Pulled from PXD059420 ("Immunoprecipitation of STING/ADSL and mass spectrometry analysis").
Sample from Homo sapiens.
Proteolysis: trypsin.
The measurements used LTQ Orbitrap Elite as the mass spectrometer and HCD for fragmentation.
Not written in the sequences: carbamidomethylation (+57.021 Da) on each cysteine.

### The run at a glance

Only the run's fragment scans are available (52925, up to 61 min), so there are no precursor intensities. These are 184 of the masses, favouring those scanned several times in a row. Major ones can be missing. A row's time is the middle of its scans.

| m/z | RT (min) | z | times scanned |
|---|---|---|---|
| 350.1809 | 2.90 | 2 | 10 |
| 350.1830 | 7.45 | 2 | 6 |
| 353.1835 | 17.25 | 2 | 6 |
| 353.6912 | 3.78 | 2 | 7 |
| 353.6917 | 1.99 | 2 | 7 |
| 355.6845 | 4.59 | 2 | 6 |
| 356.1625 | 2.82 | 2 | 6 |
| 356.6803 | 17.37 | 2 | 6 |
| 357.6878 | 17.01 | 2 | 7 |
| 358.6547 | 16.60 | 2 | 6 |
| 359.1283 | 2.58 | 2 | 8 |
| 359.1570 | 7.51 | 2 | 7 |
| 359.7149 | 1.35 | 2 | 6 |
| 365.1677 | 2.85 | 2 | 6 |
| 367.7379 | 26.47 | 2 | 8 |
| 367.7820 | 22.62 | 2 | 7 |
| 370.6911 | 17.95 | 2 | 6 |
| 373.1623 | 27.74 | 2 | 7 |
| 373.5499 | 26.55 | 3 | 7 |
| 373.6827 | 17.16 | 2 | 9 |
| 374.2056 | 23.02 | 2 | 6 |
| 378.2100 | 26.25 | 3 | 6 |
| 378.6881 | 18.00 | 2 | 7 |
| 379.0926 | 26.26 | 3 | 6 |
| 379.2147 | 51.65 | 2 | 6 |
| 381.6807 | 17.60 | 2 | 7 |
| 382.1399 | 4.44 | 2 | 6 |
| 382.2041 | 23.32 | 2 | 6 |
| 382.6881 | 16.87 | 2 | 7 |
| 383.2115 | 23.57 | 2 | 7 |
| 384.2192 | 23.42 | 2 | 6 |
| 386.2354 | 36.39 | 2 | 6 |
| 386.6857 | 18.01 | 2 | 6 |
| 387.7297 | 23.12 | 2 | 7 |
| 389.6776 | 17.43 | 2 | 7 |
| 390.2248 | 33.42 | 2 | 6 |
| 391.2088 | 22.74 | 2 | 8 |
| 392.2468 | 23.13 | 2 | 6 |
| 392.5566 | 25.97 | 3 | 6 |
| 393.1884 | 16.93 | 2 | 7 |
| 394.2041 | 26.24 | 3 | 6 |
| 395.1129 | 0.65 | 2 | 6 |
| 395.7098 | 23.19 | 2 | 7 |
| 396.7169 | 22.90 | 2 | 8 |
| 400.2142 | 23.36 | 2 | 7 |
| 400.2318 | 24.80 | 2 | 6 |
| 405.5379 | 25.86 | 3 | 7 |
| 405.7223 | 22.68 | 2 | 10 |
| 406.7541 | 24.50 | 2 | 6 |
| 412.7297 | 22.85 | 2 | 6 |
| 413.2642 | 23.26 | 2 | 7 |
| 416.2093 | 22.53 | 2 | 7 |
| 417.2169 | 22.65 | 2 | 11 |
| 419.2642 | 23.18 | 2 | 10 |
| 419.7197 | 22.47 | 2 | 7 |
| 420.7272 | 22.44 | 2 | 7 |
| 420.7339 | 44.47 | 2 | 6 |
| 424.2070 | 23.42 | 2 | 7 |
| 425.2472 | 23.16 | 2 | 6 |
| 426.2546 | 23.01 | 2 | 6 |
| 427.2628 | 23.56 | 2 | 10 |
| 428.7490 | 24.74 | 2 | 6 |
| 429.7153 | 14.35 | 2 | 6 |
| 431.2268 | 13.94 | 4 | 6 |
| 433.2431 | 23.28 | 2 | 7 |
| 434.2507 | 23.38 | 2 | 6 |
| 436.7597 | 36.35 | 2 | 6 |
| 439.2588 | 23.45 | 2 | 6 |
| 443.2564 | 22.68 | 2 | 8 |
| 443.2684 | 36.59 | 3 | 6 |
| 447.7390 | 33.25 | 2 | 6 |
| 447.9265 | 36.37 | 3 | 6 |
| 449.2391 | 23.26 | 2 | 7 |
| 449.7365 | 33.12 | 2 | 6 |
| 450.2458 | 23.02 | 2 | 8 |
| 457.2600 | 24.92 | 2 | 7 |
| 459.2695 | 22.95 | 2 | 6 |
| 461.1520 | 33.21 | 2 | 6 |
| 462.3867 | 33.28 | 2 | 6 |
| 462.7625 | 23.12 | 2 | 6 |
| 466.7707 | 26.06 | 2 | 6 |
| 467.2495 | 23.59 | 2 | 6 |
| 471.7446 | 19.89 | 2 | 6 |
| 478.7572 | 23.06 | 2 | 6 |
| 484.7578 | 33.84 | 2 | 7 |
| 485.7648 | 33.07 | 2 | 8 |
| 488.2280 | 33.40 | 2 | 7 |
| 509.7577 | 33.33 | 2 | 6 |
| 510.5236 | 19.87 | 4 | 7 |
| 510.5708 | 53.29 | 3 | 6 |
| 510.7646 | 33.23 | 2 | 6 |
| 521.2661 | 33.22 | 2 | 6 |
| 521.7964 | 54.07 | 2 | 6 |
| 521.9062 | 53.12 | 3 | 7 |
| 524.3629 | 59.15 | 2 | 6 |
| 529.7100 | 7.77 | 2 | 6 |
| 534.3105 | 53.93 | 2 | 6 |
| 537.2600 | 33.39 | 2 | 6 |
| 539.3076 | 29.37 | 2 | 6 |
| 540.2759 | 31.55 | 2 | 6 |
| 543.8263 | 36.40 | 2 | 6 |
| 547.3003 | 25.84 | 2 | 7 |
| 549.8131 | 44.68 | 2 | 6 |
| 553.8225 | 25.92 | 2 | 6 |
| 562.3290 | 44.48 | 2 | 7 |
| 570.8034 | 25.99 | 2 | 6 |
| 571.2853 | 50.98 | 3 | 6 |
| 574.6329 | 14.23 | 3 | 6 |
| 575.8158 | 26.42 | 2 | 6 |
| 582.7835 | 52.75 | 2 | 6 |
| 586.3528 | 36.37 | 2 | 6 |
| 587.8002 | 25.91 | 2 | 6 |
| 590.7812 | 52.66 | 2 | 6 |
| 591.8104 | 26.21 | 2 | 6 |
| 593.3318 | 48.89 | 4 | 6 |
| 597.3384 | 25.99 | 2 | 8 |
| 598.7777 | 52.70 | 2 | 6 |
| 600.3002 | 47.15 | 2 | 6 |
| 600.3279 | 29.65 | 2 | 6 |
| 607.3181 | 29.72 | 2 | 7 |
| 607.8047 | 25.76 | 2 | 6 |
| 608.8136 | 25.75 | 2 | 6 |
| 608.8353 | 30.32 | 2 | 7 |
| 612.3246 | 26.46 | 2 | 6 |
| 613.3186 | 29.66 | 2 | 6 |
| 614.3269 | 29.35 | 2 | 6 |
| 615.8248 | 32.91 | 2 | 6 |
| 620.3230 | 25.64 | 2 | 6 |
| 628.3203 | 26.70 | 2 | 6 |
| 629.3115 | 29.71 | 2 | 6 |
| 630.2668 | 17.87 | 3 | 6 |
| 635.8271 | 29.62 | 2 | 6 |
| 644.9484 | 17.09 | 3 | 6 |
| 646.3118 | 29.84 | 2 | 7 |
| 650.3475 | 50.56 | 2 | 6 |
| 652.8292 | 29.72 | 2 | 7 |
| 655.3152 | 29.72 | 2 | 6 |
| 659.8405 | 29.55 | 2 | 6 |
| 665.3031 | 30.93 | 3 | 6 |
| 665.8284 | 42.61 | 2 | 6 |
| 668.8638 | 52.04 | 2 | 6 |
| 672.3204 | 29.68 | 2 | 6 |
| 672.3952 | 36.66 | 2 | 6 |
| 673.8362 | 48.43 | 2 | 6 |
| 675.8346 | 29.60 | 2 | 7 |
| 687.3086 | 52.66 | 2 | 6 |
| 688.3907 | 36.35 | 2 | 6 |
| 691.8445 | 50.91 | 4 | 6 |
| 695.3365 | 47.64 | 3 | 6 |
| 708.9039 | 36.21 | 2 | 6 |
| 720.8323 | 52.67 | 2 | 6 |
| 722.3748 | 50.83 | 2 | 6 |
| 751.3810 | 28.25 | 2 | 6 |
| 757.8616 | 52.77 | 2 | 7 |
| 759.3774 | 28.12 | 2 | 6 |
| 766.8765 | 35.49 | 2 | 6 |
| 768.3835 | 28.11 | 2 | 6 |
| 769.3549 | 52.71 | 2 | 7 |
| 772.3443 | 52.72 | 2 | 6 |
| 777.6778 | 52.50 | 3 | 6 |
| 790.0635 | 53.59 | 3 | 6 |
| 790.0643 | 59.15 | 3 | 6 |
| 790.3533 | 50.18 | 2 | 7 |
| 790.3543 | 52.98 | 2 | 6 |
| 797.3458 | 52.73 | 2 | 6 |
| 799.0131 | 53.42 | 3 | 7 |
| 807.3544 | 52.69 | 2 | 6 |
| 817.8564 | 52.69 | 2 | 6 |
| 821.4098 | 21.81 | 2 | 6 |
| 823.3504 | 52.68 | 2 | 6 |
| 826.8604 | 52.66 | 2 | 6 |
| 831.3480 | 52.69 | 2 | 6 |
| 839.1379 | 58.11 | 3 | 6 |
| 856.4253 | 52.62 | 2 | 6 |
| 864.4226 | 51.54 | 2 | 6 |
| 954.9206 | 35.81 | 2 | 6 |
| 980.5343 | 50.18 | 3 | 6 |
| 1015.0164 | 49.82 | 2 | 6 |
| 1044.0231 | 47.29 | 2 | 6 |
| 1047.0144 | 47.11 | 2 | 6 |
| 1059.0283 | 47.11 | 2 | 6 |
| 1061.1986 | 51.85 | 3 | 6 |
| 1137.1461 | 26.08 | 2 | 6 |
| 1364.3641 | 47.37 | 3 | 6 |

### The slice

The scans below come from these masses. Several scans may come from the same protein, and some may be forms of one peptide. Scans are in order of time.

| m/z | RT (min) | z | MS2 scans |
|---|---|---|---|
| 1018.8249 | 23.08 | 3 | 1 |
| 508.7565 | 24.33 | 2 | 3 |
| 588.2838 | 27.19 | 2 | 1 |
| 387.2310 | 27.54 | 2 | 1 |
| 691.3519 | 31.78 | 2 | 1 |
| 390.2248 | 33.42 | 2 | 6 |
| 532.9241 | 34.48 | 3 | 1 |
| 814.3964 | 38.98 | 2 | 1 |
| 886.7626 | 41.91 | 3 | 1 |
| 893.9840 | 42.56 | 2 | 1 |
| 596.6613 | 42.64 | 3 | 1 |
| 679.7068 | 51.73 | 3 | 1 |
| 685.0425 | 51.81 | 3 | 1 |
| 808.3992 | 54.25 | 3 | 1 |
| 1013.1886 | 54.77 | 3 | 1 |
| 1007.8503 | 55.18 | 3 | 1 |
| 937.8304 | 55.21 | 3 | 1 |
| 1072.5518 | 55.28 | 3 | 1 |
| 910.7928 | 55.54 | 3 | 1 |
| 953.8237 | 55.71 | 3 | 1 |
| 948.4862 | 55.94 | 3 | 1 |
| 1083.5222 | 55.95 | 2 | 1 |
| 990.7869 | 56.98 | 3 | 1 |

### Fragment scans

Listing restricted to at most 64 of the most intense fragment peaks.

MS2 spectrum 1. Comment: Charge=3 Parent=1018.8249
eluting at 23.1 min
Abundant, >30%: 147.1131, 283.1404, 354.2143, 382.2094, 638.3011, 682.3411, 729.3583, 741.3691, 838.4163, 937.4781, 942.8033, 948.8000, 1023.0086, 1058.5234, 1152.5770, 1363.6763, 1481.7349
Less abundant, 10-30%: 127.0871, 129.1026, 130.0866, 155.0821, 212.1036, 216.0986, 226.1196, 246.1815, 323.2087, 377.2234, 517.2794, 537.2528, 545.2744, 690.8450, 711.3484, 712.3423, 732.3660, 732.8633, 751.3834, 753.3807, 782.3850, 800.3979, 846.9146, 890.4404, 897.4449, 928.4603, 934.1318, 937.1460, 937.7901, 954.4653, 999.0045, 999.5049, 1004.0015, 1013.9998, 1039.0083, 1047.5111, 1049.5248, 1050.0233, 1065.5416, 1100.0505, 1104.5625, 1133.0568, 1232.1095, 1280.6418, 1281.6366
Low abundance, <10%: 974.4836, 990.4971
Best match: GSVEFRNGQLVVDNHEISVYQCKEPK with a sodium ion in place of a proton (+21.982 Da); the site is not settled [30%]; or M(ox)FVLDEADEMLSRGFKDQIYDIFQK [5%]
Source protein: Glyceraldehyde-3-phosphate dehydrogenase, testis-specific (GAPDHS, O14556), if the peptide is right
Fragment ions (top candidate): 147.1131 = y1, 690.8450 = y11^2+, 1133.0568 = y19^2+, 937.7901 = y23^3+, 712.3423 = b13^2+, 129.1026 = y1-18, 130.0866 = y1-17, 1363.6763 = y11-17, 682.3411 = y11-17^2+, 226.1196 = b3-18

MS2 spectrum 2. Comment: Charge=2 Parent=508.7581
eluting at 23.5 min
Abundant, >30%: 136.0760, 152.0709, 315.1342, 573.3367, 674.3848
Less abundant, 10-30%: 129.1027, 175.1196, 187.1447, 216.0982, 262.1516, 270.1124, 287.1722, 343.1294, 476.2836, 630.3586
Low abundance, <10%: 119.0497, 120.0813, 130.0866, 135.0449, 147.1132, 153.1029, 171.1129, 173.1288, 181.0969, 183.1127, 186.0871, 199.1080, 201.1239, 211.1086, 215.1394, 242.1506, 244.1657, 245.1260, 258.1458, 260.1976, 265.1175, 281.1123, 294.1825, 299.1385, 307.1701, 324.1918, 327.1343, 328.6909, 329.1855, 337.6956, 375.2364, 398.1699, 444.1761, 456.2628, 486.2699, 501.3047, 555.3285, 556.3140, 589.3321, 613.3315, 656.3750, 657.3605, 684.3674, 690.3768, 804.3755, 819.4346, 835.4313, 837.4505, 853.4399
Best match: no peptide assigned

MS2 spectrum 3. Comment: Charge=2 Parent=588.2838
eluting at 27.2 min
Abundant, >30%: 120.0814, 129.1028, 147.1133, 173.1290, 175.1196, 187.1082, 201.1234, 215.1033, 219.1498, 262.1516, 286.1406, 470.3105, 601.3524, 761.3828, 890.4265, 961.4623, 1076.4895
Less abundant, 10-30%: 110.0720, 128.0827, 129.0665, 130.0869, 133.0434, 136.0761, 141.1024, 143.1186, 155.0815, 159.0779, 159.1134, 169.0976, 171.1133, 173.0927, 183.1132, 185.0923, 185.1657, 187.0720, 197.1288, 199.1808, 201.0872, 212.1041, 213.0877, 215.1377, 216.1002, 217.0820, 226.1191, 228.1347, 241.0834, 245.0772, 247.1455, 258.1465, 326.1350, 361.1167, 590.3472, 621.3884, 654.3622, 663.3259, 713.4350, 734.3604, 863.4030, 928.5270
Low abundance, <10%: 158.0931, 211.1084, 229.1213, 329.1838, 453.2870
Best match: VDAECVPMVR [99%]
Source protein: Galectin-3-binding protein (LGALS3BP, Q08380)
Fragment ions: 175.1196 = y1, 601.3524 = y5, 761.3828 = y6, 890.4265 = y7, 961.4623 = y8, 1076.4895 = y9, 215.1033 = b2, 286.1406 = b3, 158.0931 = y1-17, 187.1082 = a2, 258.1465 = a3, 361.1167 = int. AEC, 133.0434 = Imm-C(cam)

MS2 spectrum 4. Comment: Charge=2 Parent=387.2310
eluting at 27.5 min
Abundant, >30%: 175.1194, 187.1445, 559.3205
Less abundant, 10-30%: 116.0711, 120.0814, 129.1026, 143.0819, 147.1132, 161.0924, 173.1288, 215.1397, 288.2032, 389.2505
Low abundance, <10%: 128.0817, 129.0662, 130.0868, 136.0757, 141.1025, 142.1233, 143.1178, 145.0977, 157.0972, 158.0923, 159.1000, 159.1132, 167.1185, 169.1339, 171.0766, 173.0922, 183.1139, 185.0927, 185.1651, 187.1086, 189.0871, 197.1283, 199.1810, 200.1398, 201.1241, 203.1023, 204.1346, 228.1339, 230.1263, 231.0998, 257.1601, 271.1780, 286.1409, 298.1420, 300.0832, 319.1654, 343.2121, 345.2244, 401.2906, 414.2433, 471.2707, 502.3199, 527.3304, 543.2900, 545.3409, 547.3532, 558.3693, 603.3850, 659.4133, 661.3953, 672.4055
Best match: TINQIGK [45%]
Source protein: Matrilin-1 (MATN1, P21941), if the peptide is right
Fragment ions: 147.1132 = y1, 204.1346 = y2, 559.3205 = y5, 672.4055 = y6, 215.1397 = b2, 129.1026 = y1-18, 130.0868 = y1-17, 187.1086 = y2-17, 197.1283 = b2-18, 187.1445 = a2

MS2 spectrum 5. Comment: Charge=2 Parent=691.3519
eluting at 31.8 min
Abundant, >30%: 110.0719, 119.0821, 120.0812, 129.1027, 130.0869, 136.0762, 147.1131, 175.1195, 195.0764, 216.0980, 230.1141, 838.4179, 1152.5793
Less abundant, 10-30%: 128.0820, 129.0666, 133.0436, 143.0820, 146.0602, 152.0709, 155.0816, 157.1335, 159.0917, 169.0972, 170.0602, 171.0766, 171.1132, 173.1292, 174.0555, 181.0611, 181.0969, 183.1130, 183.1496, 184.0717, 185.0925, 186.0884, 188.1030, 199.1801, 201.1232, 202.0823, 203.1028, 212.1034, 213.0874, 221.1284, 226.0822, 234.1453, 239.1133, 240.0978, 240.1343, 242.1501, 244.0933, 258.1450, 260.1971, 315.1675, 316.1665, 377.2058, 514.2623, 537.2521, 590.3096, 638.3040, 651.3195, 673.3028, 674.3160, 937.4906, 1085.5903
Best match: TQSQVSITCMVK [99%]
Fragment ions: 147.1131 = y1, 537.2521 = y4, 638.3040 = y5, 838.4179 = y7, 937.4906 = y8, 1152.5793 = y10, 230.1141 = b2, 129.1027 = y1-18, 130.0869 = y1-17, 212.1034 = b2-18, 213.0874 = b2-17, 315.1675 = int. SQV, 133.0436 = Imm-C(cam)

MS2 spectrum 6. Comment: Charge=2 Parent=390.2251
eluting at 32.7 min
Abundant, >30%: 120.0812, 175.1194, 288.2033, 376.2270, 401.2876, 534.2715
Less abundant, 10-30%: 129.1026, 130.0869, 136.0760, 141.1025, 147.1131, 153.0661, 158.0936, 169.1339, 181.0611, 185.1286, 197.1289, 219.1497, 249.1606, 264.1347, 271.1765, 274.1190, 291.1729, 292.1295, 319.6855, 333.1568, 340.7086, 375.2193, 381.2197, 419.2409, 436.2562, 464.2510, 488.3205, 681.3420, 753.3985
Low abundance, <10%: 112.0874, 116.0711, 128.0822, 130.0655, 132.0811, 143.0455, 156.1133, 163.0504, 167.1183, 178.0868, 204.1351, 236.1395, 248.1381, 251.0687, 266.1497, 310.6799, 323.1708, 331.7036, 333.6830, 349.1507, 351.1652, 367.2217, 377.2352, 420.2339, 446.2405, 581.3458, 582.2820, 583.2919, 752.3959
Best match: AGYSLLR [90%]
Source protein: TPR and ankyrin repeat-containing protein 1 (TRANK1, O15050)
Fragment ions: 175.1194 = y1, 288.2033 = y2, 401.2876 = y3, 488.3205 = y4, 292.1295 = b3, 158.0936 = y1-17, 271.1765 = y2-17, 274.1190 = b3-18, 264.1347 = a3, 381.2197 = p-18^2+, 112.0874 = Imm-R-17, 136.0760 = Imm-Y

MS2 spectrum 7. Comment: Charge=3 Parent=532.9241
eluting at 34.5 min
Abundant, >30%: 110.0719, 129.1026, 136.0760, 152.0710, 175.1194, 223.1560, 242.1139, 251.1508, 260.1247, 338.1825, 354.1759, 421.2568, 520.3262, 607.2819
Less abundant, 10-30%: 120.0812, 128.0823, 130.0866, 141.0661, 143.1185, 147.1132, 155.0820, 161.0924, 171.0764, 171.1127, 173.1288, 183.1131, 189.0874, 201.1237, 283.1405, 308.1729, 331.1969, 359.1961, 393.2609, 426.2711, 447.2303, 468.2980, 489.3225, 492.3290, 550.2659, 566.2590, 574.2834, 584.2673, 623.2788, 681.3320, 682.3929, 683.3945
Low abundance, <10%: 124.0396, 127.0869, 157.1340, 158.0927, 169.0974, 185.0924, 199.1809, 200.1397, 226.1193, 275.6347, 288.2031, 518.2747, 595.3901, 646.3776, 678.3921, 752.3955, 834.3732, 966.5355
Best match: HIGLVYSGM(ox)GP(ox)DYR [60%]
Source protein: Proteasome subunit alpha type-2 (PSMA2, P25787), if the peptide is right
Fragment ions: 175.1194 = y1, 338.1825 = y2, 566.2590 = y4, 623.2788 = y5, 251.1508 = b2, 308.1729 = b3, 421.2568 = b4, 520.3262 = b5, 683.3945 = b6, 158.0927 = y1-17, 223.1560 = a2, 393.2609 = a4, 492.3290 = a5, 110.0719 = Imm-H, 136.0760 = Imm-Y

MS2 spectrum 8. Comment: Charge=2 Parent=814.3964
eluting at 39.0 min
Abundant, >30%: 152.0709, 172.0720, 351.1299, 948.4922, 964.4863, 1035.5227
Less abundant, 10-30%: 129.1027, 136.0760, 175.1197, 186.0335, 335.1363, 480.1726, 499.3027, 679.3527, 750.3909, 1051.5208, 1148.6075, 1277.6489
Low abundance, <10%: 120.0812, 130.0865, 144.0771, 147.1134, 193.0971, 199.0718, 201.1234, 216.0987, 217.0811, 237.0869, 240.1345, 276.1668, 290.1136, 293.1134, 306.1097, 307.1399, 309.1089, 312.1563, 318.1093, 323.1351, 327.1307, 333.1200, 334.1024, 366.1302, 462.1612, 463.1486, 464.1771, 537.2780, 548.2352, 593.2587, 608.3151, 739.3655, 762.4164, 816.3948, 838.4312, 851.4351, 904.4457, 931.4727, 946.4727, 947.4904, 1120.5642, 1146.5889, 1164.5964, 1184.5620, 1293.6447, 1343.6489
Best match: unassigned

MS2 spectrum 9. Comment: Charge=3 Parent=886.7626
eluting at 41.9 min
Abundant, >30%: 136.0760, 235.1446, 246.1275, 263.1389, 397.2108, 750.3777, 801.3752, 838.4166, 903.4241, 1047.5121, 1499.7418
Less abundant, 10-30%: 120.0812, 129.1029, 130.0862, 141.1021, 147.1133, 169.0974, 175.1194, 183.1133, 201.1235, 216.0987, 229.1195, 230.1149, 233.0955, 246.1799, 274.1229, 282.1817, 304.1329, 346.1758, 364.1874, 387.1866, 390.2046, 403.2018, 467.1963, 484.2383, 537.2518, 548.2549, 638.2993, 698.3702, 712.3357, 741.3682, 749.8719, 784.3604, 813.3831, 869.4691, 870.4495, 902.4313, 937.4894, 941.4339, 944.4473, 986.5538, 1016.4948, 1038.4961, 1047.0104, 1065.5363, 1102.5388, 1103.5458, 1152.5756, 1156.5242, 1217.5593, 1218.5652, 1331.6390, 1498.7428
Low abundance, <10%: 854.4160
Compared with scan 5, this peptide measures about 1276.58 Da heavier. Shared peaks include that scan's y1, y4, y5, y7, y8 and y10.
Best match: VYTMAPPKEEMTQSQVSITCMVK [99%]
Fragment ions: 147.1133 = y1, 246.1799 = y2, 537.2518 = y4, 638.2993 = y5, 838.4166 = y7, 937.4894 = y8, 1065.5363 = y9, 1152.5756 = y10, 1047.0104 = y18^2+, 263.1389 = b2, 364.1874 = b3, 129.1029 = y1-18, 130.0862 = y1-17, 941.4339 = y16-17^2+, 1038.4961 = y18-17^2+, 346.1758 = b3-18, 548.2549 = b5-18, 870.4495 = b8-18, 235.1446 = a2, 304.1329 = int. TMA, 387.1866 = int. KEE, 467.1963 = int. YTMA, 484.2383 = int. PKEE, 712.3357 = int. PPKEEM, 136.0760 = Imm-Y, 1047.5121 = y18^2+ iso1

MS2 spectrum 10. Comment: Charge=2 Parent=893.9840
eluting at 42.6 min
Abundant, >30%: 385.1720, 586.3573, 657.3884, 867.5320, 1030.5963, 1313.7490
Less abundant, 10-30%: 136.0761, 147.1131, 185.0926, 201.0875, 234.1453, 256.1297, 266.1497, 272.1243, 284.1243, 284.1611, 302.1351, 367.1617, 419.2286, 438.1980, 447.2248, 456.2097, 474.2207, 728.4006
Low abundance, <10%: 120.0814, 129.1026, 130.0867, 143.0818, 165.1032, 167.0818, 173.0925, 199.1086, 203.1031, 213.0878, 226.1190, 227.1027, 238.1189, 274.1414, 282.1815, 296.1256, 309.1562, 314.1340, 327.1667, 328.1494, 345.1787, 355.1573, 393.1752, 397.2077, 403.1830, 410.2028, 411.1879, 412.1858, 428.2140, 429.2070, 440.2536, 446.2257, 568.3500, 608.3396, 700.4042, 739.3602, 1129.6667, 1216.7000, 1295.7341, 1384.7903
Best match: AETTAPSVYPLAPGTALK [99%]
Fragment ions: 147.1131 = y1, 586.3573 = y6, 657.3884 = y7, 867.5320 = y9, 1030.5963 = y10, 1129.6667 = y11, 1216.7000 = y12, 1313.7490 = y13, 1384.7903 = y14, 201.0875 = b2, 302.1351 = b3, 403.1830 = b4, 474.2207 = b5, 129.1026 = y1-18, 130.0867 = y1-17, 568.3500 = y6-18, 1295.7341 = y13-18, 284.1243 = b3-18, 385.1720 = b4-18, 456.2097 = b5-18, 739.3602 = b8-18, 173.0925 = a2, 274.1414 = a3, 446.2257 = a5, 167.0818 = int. PS-18, 185.0926 = int. PS, 203.1031 = int. TT, 226.1190 = int. APG, 238.1189 = int. APS-18, 256.1297 = int. APS, 266.1497 = int. PSV-18, 282.1815 = int. PLA, 284.1611 = int. PSV, 327.1667 = int. APGT, 440.2536 = int. PGTAL, 447.2248 = int. PSVY, 136.0761 = Imm-Y

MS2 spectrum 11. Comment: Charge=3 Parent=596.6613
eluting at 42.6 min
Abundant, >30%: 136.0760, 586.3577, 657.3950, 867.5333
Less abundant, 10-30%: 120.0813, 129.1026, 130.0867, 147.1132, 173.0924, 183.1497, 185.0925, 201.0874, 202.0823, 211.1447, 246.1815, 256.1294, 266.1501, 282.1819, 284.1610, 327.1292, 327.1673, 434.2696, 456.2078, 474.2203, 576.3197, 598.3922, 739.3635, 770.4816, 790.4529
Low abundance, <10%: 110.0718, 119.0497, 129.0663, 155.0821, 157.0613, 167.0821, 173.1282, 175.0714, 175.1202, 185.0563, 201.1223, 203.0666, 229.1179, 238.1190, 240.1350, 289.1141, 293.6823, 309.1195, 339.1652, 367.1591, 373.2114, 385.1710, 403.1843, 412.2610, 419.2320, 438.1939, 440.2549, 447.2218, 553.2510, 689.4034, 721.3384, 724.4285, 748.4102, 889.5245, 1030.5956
Best match: AETTAPSVYPLAPGTALK as its M+1 isotope [99%]
Fragment ions: 147.1132 = y1, 586.3577 = y6, 293.6823 = y6^2+, 657.3950 = y7, 770.4816 = y8, 867.5333 = y9, 434.2696 = y9^2+, 1030.5956 = y10, 201.0874 = b2, 403.1843 = b4, 474.2203 = b5, 129.1026 = y1-18, 130.0867 = y1-17, 385.1710 = b4-18, 456.2078 = b5-18, 739.3635 = b8-18, 173.0924 = a2, 155.0821 = int. PG, 167.0821 = int. PS-18, 183.1497 = int. PL-28, 185.0925 = int. PS, 211.1447 = int. PL, 238.1190 = int. APS-18, 256.1294 = int. APS, 266.1501 = int. PSV-18, 282.1819 = int. PLA, 284.1610 = int. PSV, 327.1673 = int. APGT, 440.2549 = int. PGTAL, 447.2218 = int. PSVY, 136.0760 = Imm-Y

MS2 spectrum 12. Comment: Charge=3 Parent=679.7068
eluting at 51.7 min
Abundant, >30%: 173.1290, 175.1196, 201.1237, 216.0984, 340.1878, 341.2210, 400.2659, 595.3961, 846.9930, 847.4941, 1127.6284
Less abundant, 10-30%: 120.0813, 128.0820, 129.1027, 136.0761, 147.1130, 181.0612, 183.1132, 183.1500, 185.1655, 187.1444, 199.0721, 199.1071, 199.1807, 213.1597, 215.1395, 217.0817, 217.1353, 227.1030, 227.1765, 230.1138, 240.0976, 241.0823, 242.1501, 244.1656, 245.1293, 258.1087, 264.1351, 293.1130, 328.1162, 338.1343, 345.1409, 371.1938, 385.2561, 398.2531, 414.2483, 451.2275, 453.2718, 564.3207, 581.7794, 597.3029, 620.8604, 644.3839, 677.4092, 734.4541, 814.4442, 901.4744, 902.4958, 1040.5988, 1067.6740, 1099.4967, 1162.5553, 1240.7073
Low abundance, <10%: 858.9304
Best match: SQEPELLISGMEKPLPLR [99%]
Source protein: Stimulator of interferon genes protein (STING1, Q86WV6)
Fragment ions: 175.1196 = y1, 385.2561 = y3, 595.3961 = y5, 1040.5988 = y9, 1127.6284 = y10, 564.3207 = y10^2+, 1240.7073 = y11, 620.8604 = y11^2+, 677.4092 = y12^2+, 846.9930 = y15^2+, 216.0984 = b2, 345.1409 = b3, 902.4958 = y16-18^2+, 199.0721 = b2-17, 328.1162 = b3-17, 340.1878 = int. PEL, 453.2718 = int. PELL, 847.4941 = y15^2+ iso1

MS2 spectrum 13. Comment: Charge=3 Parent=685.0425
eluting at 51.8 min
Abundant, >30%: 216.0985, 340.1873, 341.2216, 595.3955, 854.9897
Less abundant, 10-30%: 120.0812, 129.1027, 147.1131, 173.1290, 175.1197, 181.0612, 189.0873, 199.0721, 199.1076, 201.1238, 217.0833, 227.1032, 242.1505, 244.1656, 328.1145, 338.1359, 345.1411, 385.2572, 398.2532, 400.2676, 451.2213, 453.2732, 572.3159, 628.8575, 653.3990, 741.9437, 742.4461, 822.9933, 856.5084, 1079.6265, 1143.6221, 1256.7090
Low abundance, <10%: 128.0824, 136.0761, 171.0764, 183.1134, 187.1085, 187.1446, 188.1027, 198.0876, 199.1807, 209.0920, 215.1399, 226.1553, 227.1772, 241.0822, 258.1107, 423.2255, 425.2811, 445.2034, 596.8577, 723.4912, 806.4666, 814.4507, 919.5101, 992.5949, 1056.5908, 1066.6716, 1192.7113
Relative to scan 12, the neutral mass is about 16.01 Da heavier. Recurring here: that scan's b2, b3, y1, y3 and y5. Moved by the same mass, divided by the ion's charge: that scan's y9 to 1056.5908, y10 to 1143.6221, y10^2+ to 572.3159, y11 to 1256.7090, y11^2+ to 628.8575.
Best match: SQEPELLISGM(ox)EKPLPLR [99%]
Source protein: Stimulator of interferon genes protein (STING1, Q86WV6)
Fragment ions: 175.1197 = y1, 385.2572 = y3, 595.3955 = y5, 723.4912 = y6, 1056.5908 = y9, 1143.6221 = y10, 572.3159 = y10^2+, 1256.7090 = y11, 628.8575 = y11^2+, 741.9437 = y13^2+, 806.4666 = y14^2+, 854.9897 = y15^2+, 919.5101 = y16^2+, 216.0985 = b2, 345.1411 = b3, 992.5949 = y9-64, 1079.6265 = y10-64, 1192.7113 = y11-64, 596.8577 = y11-64^2+, 822.9933 = y15-64^2+, 198.0876 = b2-18, 199.0721 = b2-17, 328.1145 = b3-17, 188.1027 = a2, 340.1873 = int. PEL, 453.2732 = int. PELL, 742.4461 = y13^2+ iso1

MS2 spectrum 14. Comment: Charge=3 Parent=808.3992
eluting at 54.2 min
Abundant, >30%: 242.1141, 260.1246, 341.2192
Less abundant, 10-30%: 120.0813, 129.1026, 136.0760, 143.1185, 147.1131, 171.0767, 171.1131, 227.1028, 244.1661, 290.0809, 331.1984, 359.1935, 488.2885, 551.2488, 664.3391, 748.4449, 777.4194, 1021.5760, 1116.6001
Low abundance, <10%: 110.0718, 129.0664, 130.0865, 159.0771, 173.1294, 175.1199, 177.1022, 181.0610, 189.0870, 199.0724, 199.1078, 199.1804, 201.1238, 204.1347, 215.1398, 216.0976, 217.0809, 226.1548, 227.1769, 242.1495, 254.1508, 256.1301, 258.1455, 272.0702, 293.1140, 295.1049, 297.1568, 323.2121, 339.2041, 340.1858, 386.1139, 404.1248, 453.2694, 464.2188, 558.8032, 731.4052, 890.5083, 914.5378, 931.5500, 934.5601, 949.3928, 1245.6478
Best match: TSAVPSTSTMSQEPELLISGMEK [99%]
Source protein: Stimulator of interferon genes protein (STING1, Q86WV6)
Fragment ions: 147.1131 = y1, 464.2188 = y4, 551.2488 = y5, 664.3391 = y6, 777.4194 = y7, 890.5083 = y8, 1116.6001 = y10, 558.8032 = y10^2+, 1245.6478 = y11, 189.0870 = b2, 260.1246 = b3, 359.1935 = b4, 129.1026 = y1-18, 130.0865 = y1-17, 258.1455 = y2-18, 171.0767 = b2-18, 242.1141 = b3-18, 331.1984 = a4, 340.1858 = int. PEL, 453.2694 = int. PELL

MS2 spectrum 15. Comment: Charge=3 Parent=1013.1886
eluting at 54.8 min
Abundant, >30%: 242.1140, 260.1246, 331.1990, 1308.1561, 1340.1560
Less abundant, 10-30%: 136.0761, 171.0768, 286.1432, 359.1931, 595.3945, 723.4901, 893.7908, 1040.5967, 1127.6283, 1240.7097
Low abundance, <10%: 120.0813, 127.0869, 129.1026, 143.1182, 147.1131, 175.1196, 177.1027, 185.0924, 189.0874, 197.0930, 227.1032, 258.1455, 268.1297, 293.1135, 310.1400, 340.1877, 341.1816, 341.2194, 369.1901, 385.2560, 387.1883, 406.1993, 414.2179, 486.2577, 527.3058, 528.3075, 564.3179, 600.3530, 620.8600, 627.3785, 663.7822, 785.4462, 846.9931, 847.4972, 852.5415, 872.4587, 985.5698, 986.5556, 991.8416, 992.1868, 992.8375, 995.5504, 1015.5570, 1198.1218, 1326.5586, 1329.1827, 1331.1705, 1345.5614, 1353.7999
Best match: TSAVPSTSTM(ox)SQEPELLISGMEKPLPLR and a sodium ion in place of a proton (+21.982 Da), position not fixed by the fragments [30%]; or TSAVP(ox)STSTMSQEPELLISGMEKPLPLR with a sodium ion in place of a proton (+21.982 Da) (unlocalised) [5%]
Source protein: Stimulator of interferon genes protein (STING1, Q86WV6), if the peptide is right
Fragment ions (top candidate): 175.1196 = y1, 385.2560 = y3, 595.3945 = y5, 723.4901 = y6, 852.5415 = y7, 1040.5967 = y9, 1127.6283 = y10, 564.3179 = y10^2+, 1240.7097 = y11, 620.8600 = y11^2+, 1353.7999 = y12, 846.9931 = y15^2+, 189.0874 = b2, 260.1246 = b3, 359.1931 = b4, 1345.5614 = b13, 1331.1705 = y24-18^2+, 171.0768 = b2-18, 242.1140 = b3-18, 341.1816 = b4-18, 331.1990 = a4, 185.0924 = int. PS, 227.1032 = int. PE, 258.1455 = int. EK, 268.1297 = int. PST-18, 286.1432 = int. PST, 340.1877 = int. PEL, 847.4972 = y15^2+ iso1

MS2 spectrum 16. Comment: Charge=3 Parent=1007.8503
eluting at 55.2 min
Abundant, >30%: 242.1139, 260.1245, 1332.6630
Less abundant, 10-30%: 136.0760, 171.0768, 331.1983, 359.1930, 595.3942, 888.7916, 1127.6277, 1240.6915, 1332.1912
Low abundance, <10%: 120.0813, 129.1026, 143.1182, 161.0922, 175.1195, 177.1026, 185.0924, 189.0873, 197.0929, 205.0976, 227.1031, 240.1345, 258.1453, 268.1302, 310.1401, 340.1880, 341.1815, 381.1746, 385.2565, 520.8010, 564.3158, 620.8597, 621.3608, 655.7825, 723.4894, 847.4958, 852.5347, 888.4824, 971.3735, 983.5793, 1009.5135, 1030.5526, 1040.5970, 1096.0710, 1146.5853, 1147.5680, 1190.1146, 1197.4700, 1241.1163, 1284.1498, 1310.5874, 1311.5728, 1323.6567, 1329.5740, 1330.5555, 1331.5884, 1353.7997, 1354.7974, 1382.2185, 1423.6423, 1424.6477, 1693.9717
Relative to scan 14, the neutral mass is about 598.35 Da heavier. Shared peaks include scan 14's b2, b3 and b4.
Best match: TSAVPSTSTMSQEPELLISGMEKPLPLR and a sodium ion in place of a proton (+21.982 Da), position not fixed by the fragments [90%]
Source protein: Stimulator of interferon genes protein (STING1, Q86WV6)
Fragment ions: 175.1195 = y1, 385.2565 = y3, 595.3942 = y5, 723.4894 = y6, 852.5347 = y7, 983.5793 = y8, 1040.5970 = y9, 520.8010 = y9^2+, 1127.6277 = y10, 564.3158 = y10^2+, 620.8597 = y11^2+, 1353.7997 = y12, 189.0873 = b2, 260.1245 = b3, 359.1930 = b4, 1329.5740 = b13, 1323.6567 = y24-17^2+, 171.0768 = b2-18, 242.1139 = b3-18, 341.1815 = b4-18, 161.0922 = a2, 331.1983 = a4, 185.0924 = int. PS, 227.1031 = int. PE, 240.1345 = int. EK-18, 258.1453 = int. EK, 340.1880 = int. PEL, 621.3608 = y11^2+ iso1, 1354.7974 = y12 iso1

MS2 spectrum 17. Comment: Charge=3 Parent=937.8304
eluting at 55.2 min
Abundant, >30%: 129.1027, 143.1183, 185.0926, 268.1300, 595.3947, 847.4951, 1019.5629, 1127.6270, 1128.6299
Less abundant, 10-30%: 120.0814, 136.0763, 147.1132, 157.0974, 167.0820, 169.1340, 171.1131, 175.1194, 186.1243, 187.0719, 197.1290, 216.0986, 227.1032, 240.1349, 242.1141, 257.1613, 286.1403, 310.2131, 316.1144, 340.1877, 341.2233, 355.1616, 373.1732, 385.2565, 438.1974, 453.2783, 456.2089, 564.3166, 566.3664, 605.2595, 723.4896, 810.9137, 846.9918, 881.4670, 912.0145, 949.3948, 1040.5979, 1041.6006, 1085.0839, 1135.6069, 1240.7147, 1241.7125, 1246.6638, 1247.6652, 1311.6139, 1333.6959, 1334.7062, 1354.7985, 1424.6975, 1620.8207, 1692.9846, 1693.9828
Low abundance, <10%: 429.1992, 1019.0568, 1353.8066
Compared with scan 12, this peptide measures about 774.37 Da heavier. The peaks in common include that scan's y1, y3, y5, y9, y10, y10^2+, y11 and y15^2+.
Best match: AVPSTSTMSQEPELLISGMEKPLPLR [90%]
Source protein: Stimulator of interferon genes protein (STING1, Q86WV6)
Fragment ions: 175.1194 = y1, 385.2565 = y3, 595.3947 = y5, 723.4896 = y6, 1040.5979 = y9, 1127.6270 = y10, 564.3166 = y10^2+, 1240.7147 = y11, 1353.8066 = y12, 1692.9846 = y15, 846.9918 = y15^2+, 1019.0568 = y18^2+, 171.1131 = b2, 143.1183 = a2, 268.1300 = int. PST-18, 286.1403 = int. PST, 340.1877 = int. PEL, 355.1616 = int. QEP, 373.1732 = int. PSTS, 605.2595 = int. PSTSTM, 847.4951 = y15^2+ iso1, 1041.6006 = y9 iso1, 1128.6299 = y10 iso1, 1241.7125 = y11 iso1, 1354.7985 = y12 iso1

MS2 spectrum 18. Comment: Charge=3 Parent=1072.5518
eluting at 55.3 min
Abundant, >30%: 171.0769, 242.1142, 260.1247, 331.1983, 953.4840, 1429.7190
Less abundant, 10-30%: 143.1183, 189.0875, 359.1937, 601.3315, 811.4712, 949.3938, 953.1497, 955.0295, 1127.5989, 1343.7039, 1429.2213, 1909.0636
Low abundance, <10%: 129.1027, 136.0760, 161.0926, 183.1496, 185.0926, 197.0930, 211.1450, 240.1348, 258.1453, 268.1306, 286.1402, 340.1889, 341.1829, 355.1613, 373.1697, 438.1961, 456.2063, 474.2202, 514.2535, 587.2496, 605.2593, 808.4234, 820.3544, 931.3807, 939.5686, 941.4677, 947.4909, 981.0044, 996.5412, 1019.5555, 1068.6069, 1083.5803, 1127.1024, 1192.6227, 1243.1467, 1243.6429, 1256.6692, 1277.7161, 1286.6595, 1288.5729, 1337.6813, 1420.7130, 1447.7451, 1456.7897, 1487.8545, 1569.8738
Relative to scan 14, this peptide measures about 792.46 Da heavier. The peaks in common include that scan's b2, b3 and b4. Moved by the same mass: scan 14's y1 to 939.5686 (y8 here), y4 to 1256.6692 (y11 here), y5 to 1343.7039 (y12 here), y6 to 1456.7897 (y13 here), y7 to 1569.8738 (y14 here).
Best match: TSAVPSTSTMSQEPELLISGMEKPLPLRTD [99%]
Source protein: Stimulator of interferon genes protein (STING1, Q86WV6)
Fragment ions: 601.3315 = y5, 811.4712 = y7, 939.5686 = y8, 1068.6069 = y9, 1256.6692 = y11, 1343.7039 = y12, 1456.7897 = y13, 1569.8738 = y14, 1909.0636 = y17, 955.0295 = y17^2+, 1019.5555 = y18^2+, 1083.5803 = y19^2+, 1127.1024 = y20^2+, 1192.6227 = y21^2+, 1243.1467 = y22^2+, 1286.6595 = y23^2+, 1429.2213 = y26^2+, 189.0875 = b2, 260.1247 = b3, 359.1937 = b4, 1420.7130 = y26-17^2+, 171.0769 = b2-18, 242.1142 = b3-18, 341.1829 = b4-18, 161.0926 = a2, 331.1983 = a4, 183.1496 = int. PL-28, 185.0926 = int. PS, 211.1450 = int. PL, 240.1348 = int. EK-18, 258.1453 = int. EK, 268.1306 = int. PST-18, 286.1402 = int. PST, 340.1889 = int. PEL, 355.1613 = int. QEP, 474.2202 = int. PSTST, 605.2593 = int. PSTSTM, 1127.5989 = y20^2+ iso1, 1243.6429 = y22^2+ iso1, 1429.7190 = y26^2+ iso1

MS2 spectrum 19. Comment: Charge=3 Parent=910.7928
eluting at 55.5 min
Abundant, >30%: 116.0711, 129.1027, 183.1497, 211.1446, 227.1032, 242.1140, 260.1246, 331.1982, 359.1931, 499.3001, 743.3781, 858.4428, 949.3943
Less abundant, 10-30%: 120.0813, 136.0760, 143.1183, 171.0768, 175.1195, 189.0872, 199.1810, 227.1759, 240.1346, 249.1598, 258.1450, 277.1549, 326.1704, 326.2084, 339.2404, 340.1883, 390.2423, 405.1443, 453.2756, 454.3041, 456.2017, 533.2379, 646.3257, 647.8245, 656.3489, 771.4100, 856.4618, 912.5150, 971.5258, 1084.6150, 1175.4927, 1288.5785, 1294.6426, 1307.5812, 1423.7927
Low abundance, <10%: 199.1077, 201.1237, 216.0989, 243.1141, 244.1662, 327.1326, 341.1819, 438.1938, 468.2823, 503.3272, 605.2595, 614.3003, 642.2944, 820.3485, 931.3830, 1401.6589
Compared with scan 14, the neutral mass is about 307.18 Da heavier. Recurring here: that scan's b2, b3 and b4. Moved by the same mass: scan 14's y1 to 454.3041 (y4 here), y4 to 771.4100 (y7 here), y5 to 858.4428 (y8 here), y6 to 971.5258 (y9 here), y7 to 1084.6150 (y10 here).
Best match: TSAVPSTSTMSQEPELLISGMEKPLP [90%]
Source protein: Stimulator of interferon genes protein (STING1, Q86WV6)
Fragment ions: 116.0711 = y1, 326.2084 = y3, 454.3041 = y4, 771.4100 = y7, 858.4428 = y8, 971.5258 = y9, 1084.6150 = y10, 1423.7927 = y13, 189.0872 = b2, 260.1246 = b3, 359.1931 = b4, 1307.5812 = b13, 211.1446 = y2-18, 171.0768 = b2-18, 242.1140 = b3-18, 341.1819 = b4-18, 331.1982 = a4, 240.1346 = int. SAV-18, 258.1450 = int. SAV, 339.2404 = int. KPL, 340.1883 = int. PEL, 405.1443 = int. SGME, 453.2756 = int. PELL, 468.2823 = int. EKPL, 605.2595 = int. PSTSTM

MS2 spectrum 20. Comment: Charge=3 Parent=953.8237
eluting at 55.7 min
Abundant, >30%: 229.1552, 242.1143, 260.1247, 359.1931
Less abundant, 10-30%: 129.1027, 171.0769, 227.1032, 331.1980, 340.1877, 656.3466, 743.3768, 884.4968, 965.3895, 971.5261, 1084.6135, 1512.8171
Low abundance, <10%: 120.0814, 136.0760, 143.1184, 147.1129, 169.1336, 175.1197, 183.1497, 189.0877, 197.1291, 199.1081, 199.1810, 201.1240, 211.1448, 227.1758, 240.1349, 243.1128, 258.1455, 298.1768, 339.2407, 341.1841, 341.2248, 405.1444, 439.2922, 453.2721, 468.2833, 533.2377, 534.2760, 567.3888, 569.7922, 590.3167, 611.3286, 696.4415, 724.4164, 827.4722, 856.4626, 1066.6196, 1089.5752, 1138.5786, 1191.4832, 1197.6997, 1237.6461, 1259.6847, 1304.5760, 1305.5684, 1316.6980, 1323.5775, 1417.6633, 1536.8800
Relative to scan 19, this peptide measures about 129.09 Da heavier. Shared peaks include that scan's b2, b3 and b4.
Best match: TSAVPSTSTM(ox)SQEPELLISGMEKPLPL [80%]; or TSAVP(ox)STSTMSQEPELLISGMEKPLPL [20%]
Source protein: Stimulator of interferon genes protein (STING1, Q86WV6)
Fragment ions (top candidate): 229.1552 = y2, 439.2922 = y4, 567.3888 = y5, 827.4722 = y7, 884.4968 = y8, 971.5261 = y9, 1084.6135 = y10, 1197.6997 = y11, 1536.8800 = y14, 189.0877 = b2, 260.1247 = b3, 359.1931 = b4, 1323.5775 = b13, 211.1448 = y2-18, 171.0769 = b2-18, 242.1143 = b3-18, 341.1841 = b4-18, 1305.5684 = b13-18, 331.1980 = a4, 169.1336 = int. VP-28, 197.1291 = int. VP, 199.1081 = int. EP-28, 199.1810 = int. LL-28, 201.1240 = int. IS, 227.1032 = int. EP, 227.1758 = int. LL, 240.1349 = int. EK-18, 258.1455 = int. EK, 339.2407 = int. KPL, 340.1877 = int. PEL, 405.1444 = int. SGME, 453.2721 = int. PELL, 468.2833 = int. EKPL

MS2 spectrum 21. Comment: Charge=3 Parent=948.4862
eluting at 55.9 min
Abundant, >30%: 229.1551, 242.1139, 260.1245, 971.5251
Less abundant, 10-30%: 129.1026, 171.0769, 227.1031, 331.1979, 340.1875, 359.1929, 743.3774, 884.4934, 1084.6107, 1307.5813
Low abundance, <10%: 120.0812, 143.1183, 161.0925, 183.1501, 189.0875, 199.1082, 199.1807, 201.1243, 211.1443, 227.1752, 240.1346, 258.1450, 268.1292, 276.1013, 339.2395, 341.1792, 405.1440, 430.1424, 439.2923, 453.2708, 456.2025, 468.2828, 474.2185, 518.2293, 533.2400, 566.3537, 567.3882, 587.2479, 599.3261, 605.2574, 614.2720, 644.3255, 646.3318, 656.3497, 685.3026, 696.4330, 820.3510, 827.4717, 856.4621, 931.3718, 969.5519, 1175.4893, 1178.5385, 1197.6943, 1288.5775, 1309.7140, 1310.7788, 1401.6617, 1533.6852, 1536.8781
Against scan 19, this peptide measures about 113.08 Da heavier. Shared peaks include that scan's b2, b3, b4 and b13. Moved by the same mass: that scan's y1 to 229.1551 (y2 here), y3 to 439.2923 (y4 here), y4 to 567.3882 (y5 here), y7 to 884.4934 (y8 here), y8 to 971.5251 (y9 here).
Best match: TSAVPSTSTMSQEPELLISGMEKPLPL [99%]
Source protein: Stimulator of interferon genes protein (STING1, Q86WV6)
Fragment ions: 229.1551 = y2, 439.2923 = y4, 567.3882 = y5, 696.4330 = y6, 827.4717 = y7, 884.4934 = y8, 971.5251 = y9, 1084.6107 = y10, 1197.6943 = y11, 1310.7788 = y12, 1536.8781 = y14, 189.0875 = b2, 260.1245 = b3, 359.1929 = b4, 644.3255 = b7, 1178.5385 = b12, 1307.5813 = b13, 1533.6852 = b15, 211.1443 = y2-18, 171.0769 = b2-18, 242.1139 = b3-18, 341.1792 = b4-18, 161.0925 = a2, 331.1979 = a4, 199.1082 = int. EP-28, 199.1807 = int. LL-28, 201.1243 = int. IS, 227.1031 = int. EP, 227.1752 = int. LL, 240.1346 = int. EK-18, 258.1450 = int. EK, 276.1013 = int. SGM, 339.2395 = int. KPL, 340.1875 = int. PEL, 405.1440 = int. SGME, 453.2708 = int. PELL, 468.2828 = int. EKPL, 474.2185 = int. PSTST, 566.3537 = int. PELLI, 605.2574 = int. PSTSTM

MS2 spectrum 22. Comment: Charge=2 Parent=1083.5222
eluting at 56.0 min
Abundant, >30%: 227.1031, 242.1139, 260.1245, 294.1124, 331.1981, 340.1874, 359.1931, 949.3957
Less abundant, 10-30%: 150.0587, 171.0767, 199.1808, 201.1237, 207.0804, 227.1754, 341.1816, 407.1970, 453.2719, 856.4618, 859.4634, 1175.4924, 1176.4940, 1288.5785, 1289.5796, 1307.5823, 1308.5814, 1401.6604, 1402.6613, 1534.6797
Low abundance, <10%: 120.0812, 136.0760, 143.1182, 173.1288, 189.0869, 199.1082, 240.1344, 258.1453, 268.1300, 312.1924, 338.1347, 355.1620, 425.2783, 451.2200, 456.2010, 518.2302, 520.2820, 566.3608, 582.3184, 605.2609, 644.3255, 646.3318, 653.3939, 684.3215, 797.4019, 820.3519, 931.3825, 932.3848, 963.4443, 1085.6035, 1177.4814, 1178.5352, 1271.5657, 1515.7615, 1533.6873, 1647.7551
Relative to scan 14, the neutral mass is about 257.15 Da lighter. Shared peaks include scan 14's b2, b3 and b4. Shifted by that mass: that scan's y6 to 407.1970 (y4 here), y7 to 520.2820 (y5 here), y10 to 859.4634 (y8 here).
Best match: TSAVPSTSTMSQEPELLISGM [99%]
Source protein: Stimulator of interferon genes protein (STING1, Q86WV6)
Fragment ions: 150.0587 = y1, 207.0804 = y2, 294.1124 = y3, 407.1970 = y4, 520.2820 = y5, 859.4634 = y8, 189.0869 = b2, 260.1245 = b3, 359.1931 = b4, 644.3255 = b7, 963.4443 = b10, 1178.5352 = b12, 1307.5823 = b13, 1533.6873 = b15, 171.0767 = b2-18, 242.1139 = b3-18, 341.1816 = b4-18, 1289.5796 = b13-18, 331.1981 = a4, 173.1288 = int. IS-28, 199.1082 = int. EP-28, 199.1808 = int. LL-28, 201.1237 = int. IS, 227.1031 = int. EP, 227.1754 = int. LL, 240.1344 = int. SAV-18, 258.1453 = int. SAV, 340.1874 = int. PEL, 355.1620 = int. QEP, 453.2719 = int. PELL, 605.2609 = int. PSTSTM, 1308.5814 = b13 iso1

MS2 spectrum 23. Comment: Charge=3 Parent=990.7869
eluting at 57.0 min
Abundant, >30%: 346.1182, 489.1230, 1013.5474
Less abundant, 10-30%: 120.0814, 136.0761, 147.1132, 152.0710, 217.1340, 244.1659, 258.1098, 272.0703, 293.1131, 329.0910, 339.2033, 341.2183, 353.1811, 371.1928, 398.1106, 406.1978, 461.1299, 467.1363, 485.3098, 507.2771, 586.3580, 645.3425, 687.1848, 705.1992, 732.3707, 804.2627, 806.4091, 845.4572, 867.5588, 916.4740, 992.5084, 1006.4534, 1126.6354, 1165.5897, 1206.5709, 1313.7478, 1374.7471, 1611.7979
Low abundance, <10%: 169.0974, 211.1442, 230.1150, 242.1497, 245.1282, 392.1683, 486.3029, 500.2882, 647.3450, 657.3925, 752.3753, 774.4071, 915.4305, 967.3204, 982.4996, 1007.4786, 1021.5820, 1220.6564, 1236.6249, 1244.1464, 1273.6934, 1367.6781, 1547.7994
Best match: (pyro)-QCGCSEVYLDCLQTFLPALSCPLQK [99%]
Source protein: Exportin-T (XPOT, O43592)
Fragment ions: 147.1132 = y1, 485.3098 = y4, 645.3425 = y5, 732.3707 = y6, 845.4572 = y7, 1013.5474 = y9, 507.2771 = y9^2+, 1126.6354 = y10, 1273.6934 = y11, 1374.7471 = y12, 272.0703 = b2, 329.0910 = b3, 489.1230 = b4, 705.1992 = b6, 804.2627 = b7, 967.3204 = b8, 687.1848 = b6-18, 461.1299 = a4, 169.0974 = int. PA, 211.1442 = int. LP, 230.1150 = int. QT, 242.1497 = int. LQ, 339.2033 = int. PLQ, 120.0814 = Imm-F, 136.0761 = Imm-Y

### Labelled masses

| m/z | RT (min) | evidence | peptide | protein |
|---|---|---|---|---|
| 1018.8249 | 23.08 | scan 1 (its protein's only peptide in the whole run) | GSVEFRNGQLVVDNHEISVYQCKEPK with a sodium ion in place of a proton (+21.982 Da); the site is not settled (only a guess) | GAPDHS, if the peptide is right (rests on one peptide) |
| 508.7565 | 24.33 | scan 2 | no label | - |
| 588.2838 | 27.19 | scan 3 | VDAECVPMVR | LGALS3BP |
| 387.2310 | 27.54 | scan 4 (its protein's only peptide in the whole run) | TINQIGK (only a guess) | MATN1, if the peptide is right (rests on one peptide) |
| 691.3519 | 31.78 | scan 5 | TQSQVSITCMVK | - |
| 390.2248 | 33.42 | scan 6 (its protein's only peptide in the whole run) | AGYSLLR | TRANK1 (rests on one peptide) |
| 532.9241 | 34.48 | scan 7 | HIGLVYSGM(ox)GP(ox)DYR (uncertain) | PSMA2, if the peptide is right |
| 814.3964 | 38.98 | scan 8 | no label | - |
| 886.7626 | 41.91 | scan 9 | VYTMAPPKEEMTQSQVSITCMVK | - |
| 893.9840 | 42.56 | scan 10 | AETTAPSVYPLAPGTALK | - |
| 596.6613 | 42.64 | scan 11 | AETTAPSVYPLAPGTALK as its M+1 isotope | - |
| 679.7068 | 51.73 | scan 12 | SQEPELLISGMEKPLPLR | STING1 |
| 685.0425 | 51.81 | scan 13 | SQEPELLISGM(ox)EKPLPLR | STING1 |
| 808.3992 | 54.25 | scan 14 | TSAVPSTSTMSQEPELLISGMEK | STING1 |
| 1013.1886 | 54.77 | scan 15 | TSAVPSTSTM(ox)SQEPELLISGMEKPLPLR and a sodium ion in place of a proton (+21.982 Da), position not fixed by the fragments (only a guess) | STING1, if the peptide is right |
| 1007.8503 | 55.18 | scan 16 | TSAVPSTSTMSQEPELLISGMEKPLPLR plus a sodium ion in place of a proton (+21.982 Da), site not determined | STING1 |
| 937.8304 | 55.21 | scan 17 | AVPSTSTMSQEPELLISGMEKPLPLR | STING1 |
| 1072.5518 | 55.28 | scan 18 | TSAVPSTSTMSQEPELLISGMEKPLPLRTD | STING1 |
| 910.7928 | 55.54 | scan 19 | TSAVPSTSTMSQEPELLISGMEKPLP | STING1 |
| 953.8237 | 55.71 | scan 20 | TSAVPSTSTM(ox)SQEPELLISGMEKPLPL (site uncertain) | STING1 |
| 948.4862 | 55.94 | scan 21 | TSAVPSTSTMSQEPELLISGMEKPLPL | STING1 |
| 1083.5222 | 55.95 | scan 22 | TSAVPSTSTMSQEPELLISGM | STING1 |
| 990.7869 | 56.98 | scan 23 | (pyro)-QCGCSEVYLDCLQTFLPALSCPLQK | XPOT |

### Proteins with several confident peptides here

- Scans 12, 13, 14, 16, 17, 18, 19, 20, 21 and 22: 8 peptides of Stimulator of interferon genes protein (STING1, Q86WV6). These scans cover residues 348-377 of its 379 residues. Scan 15 may belong here too.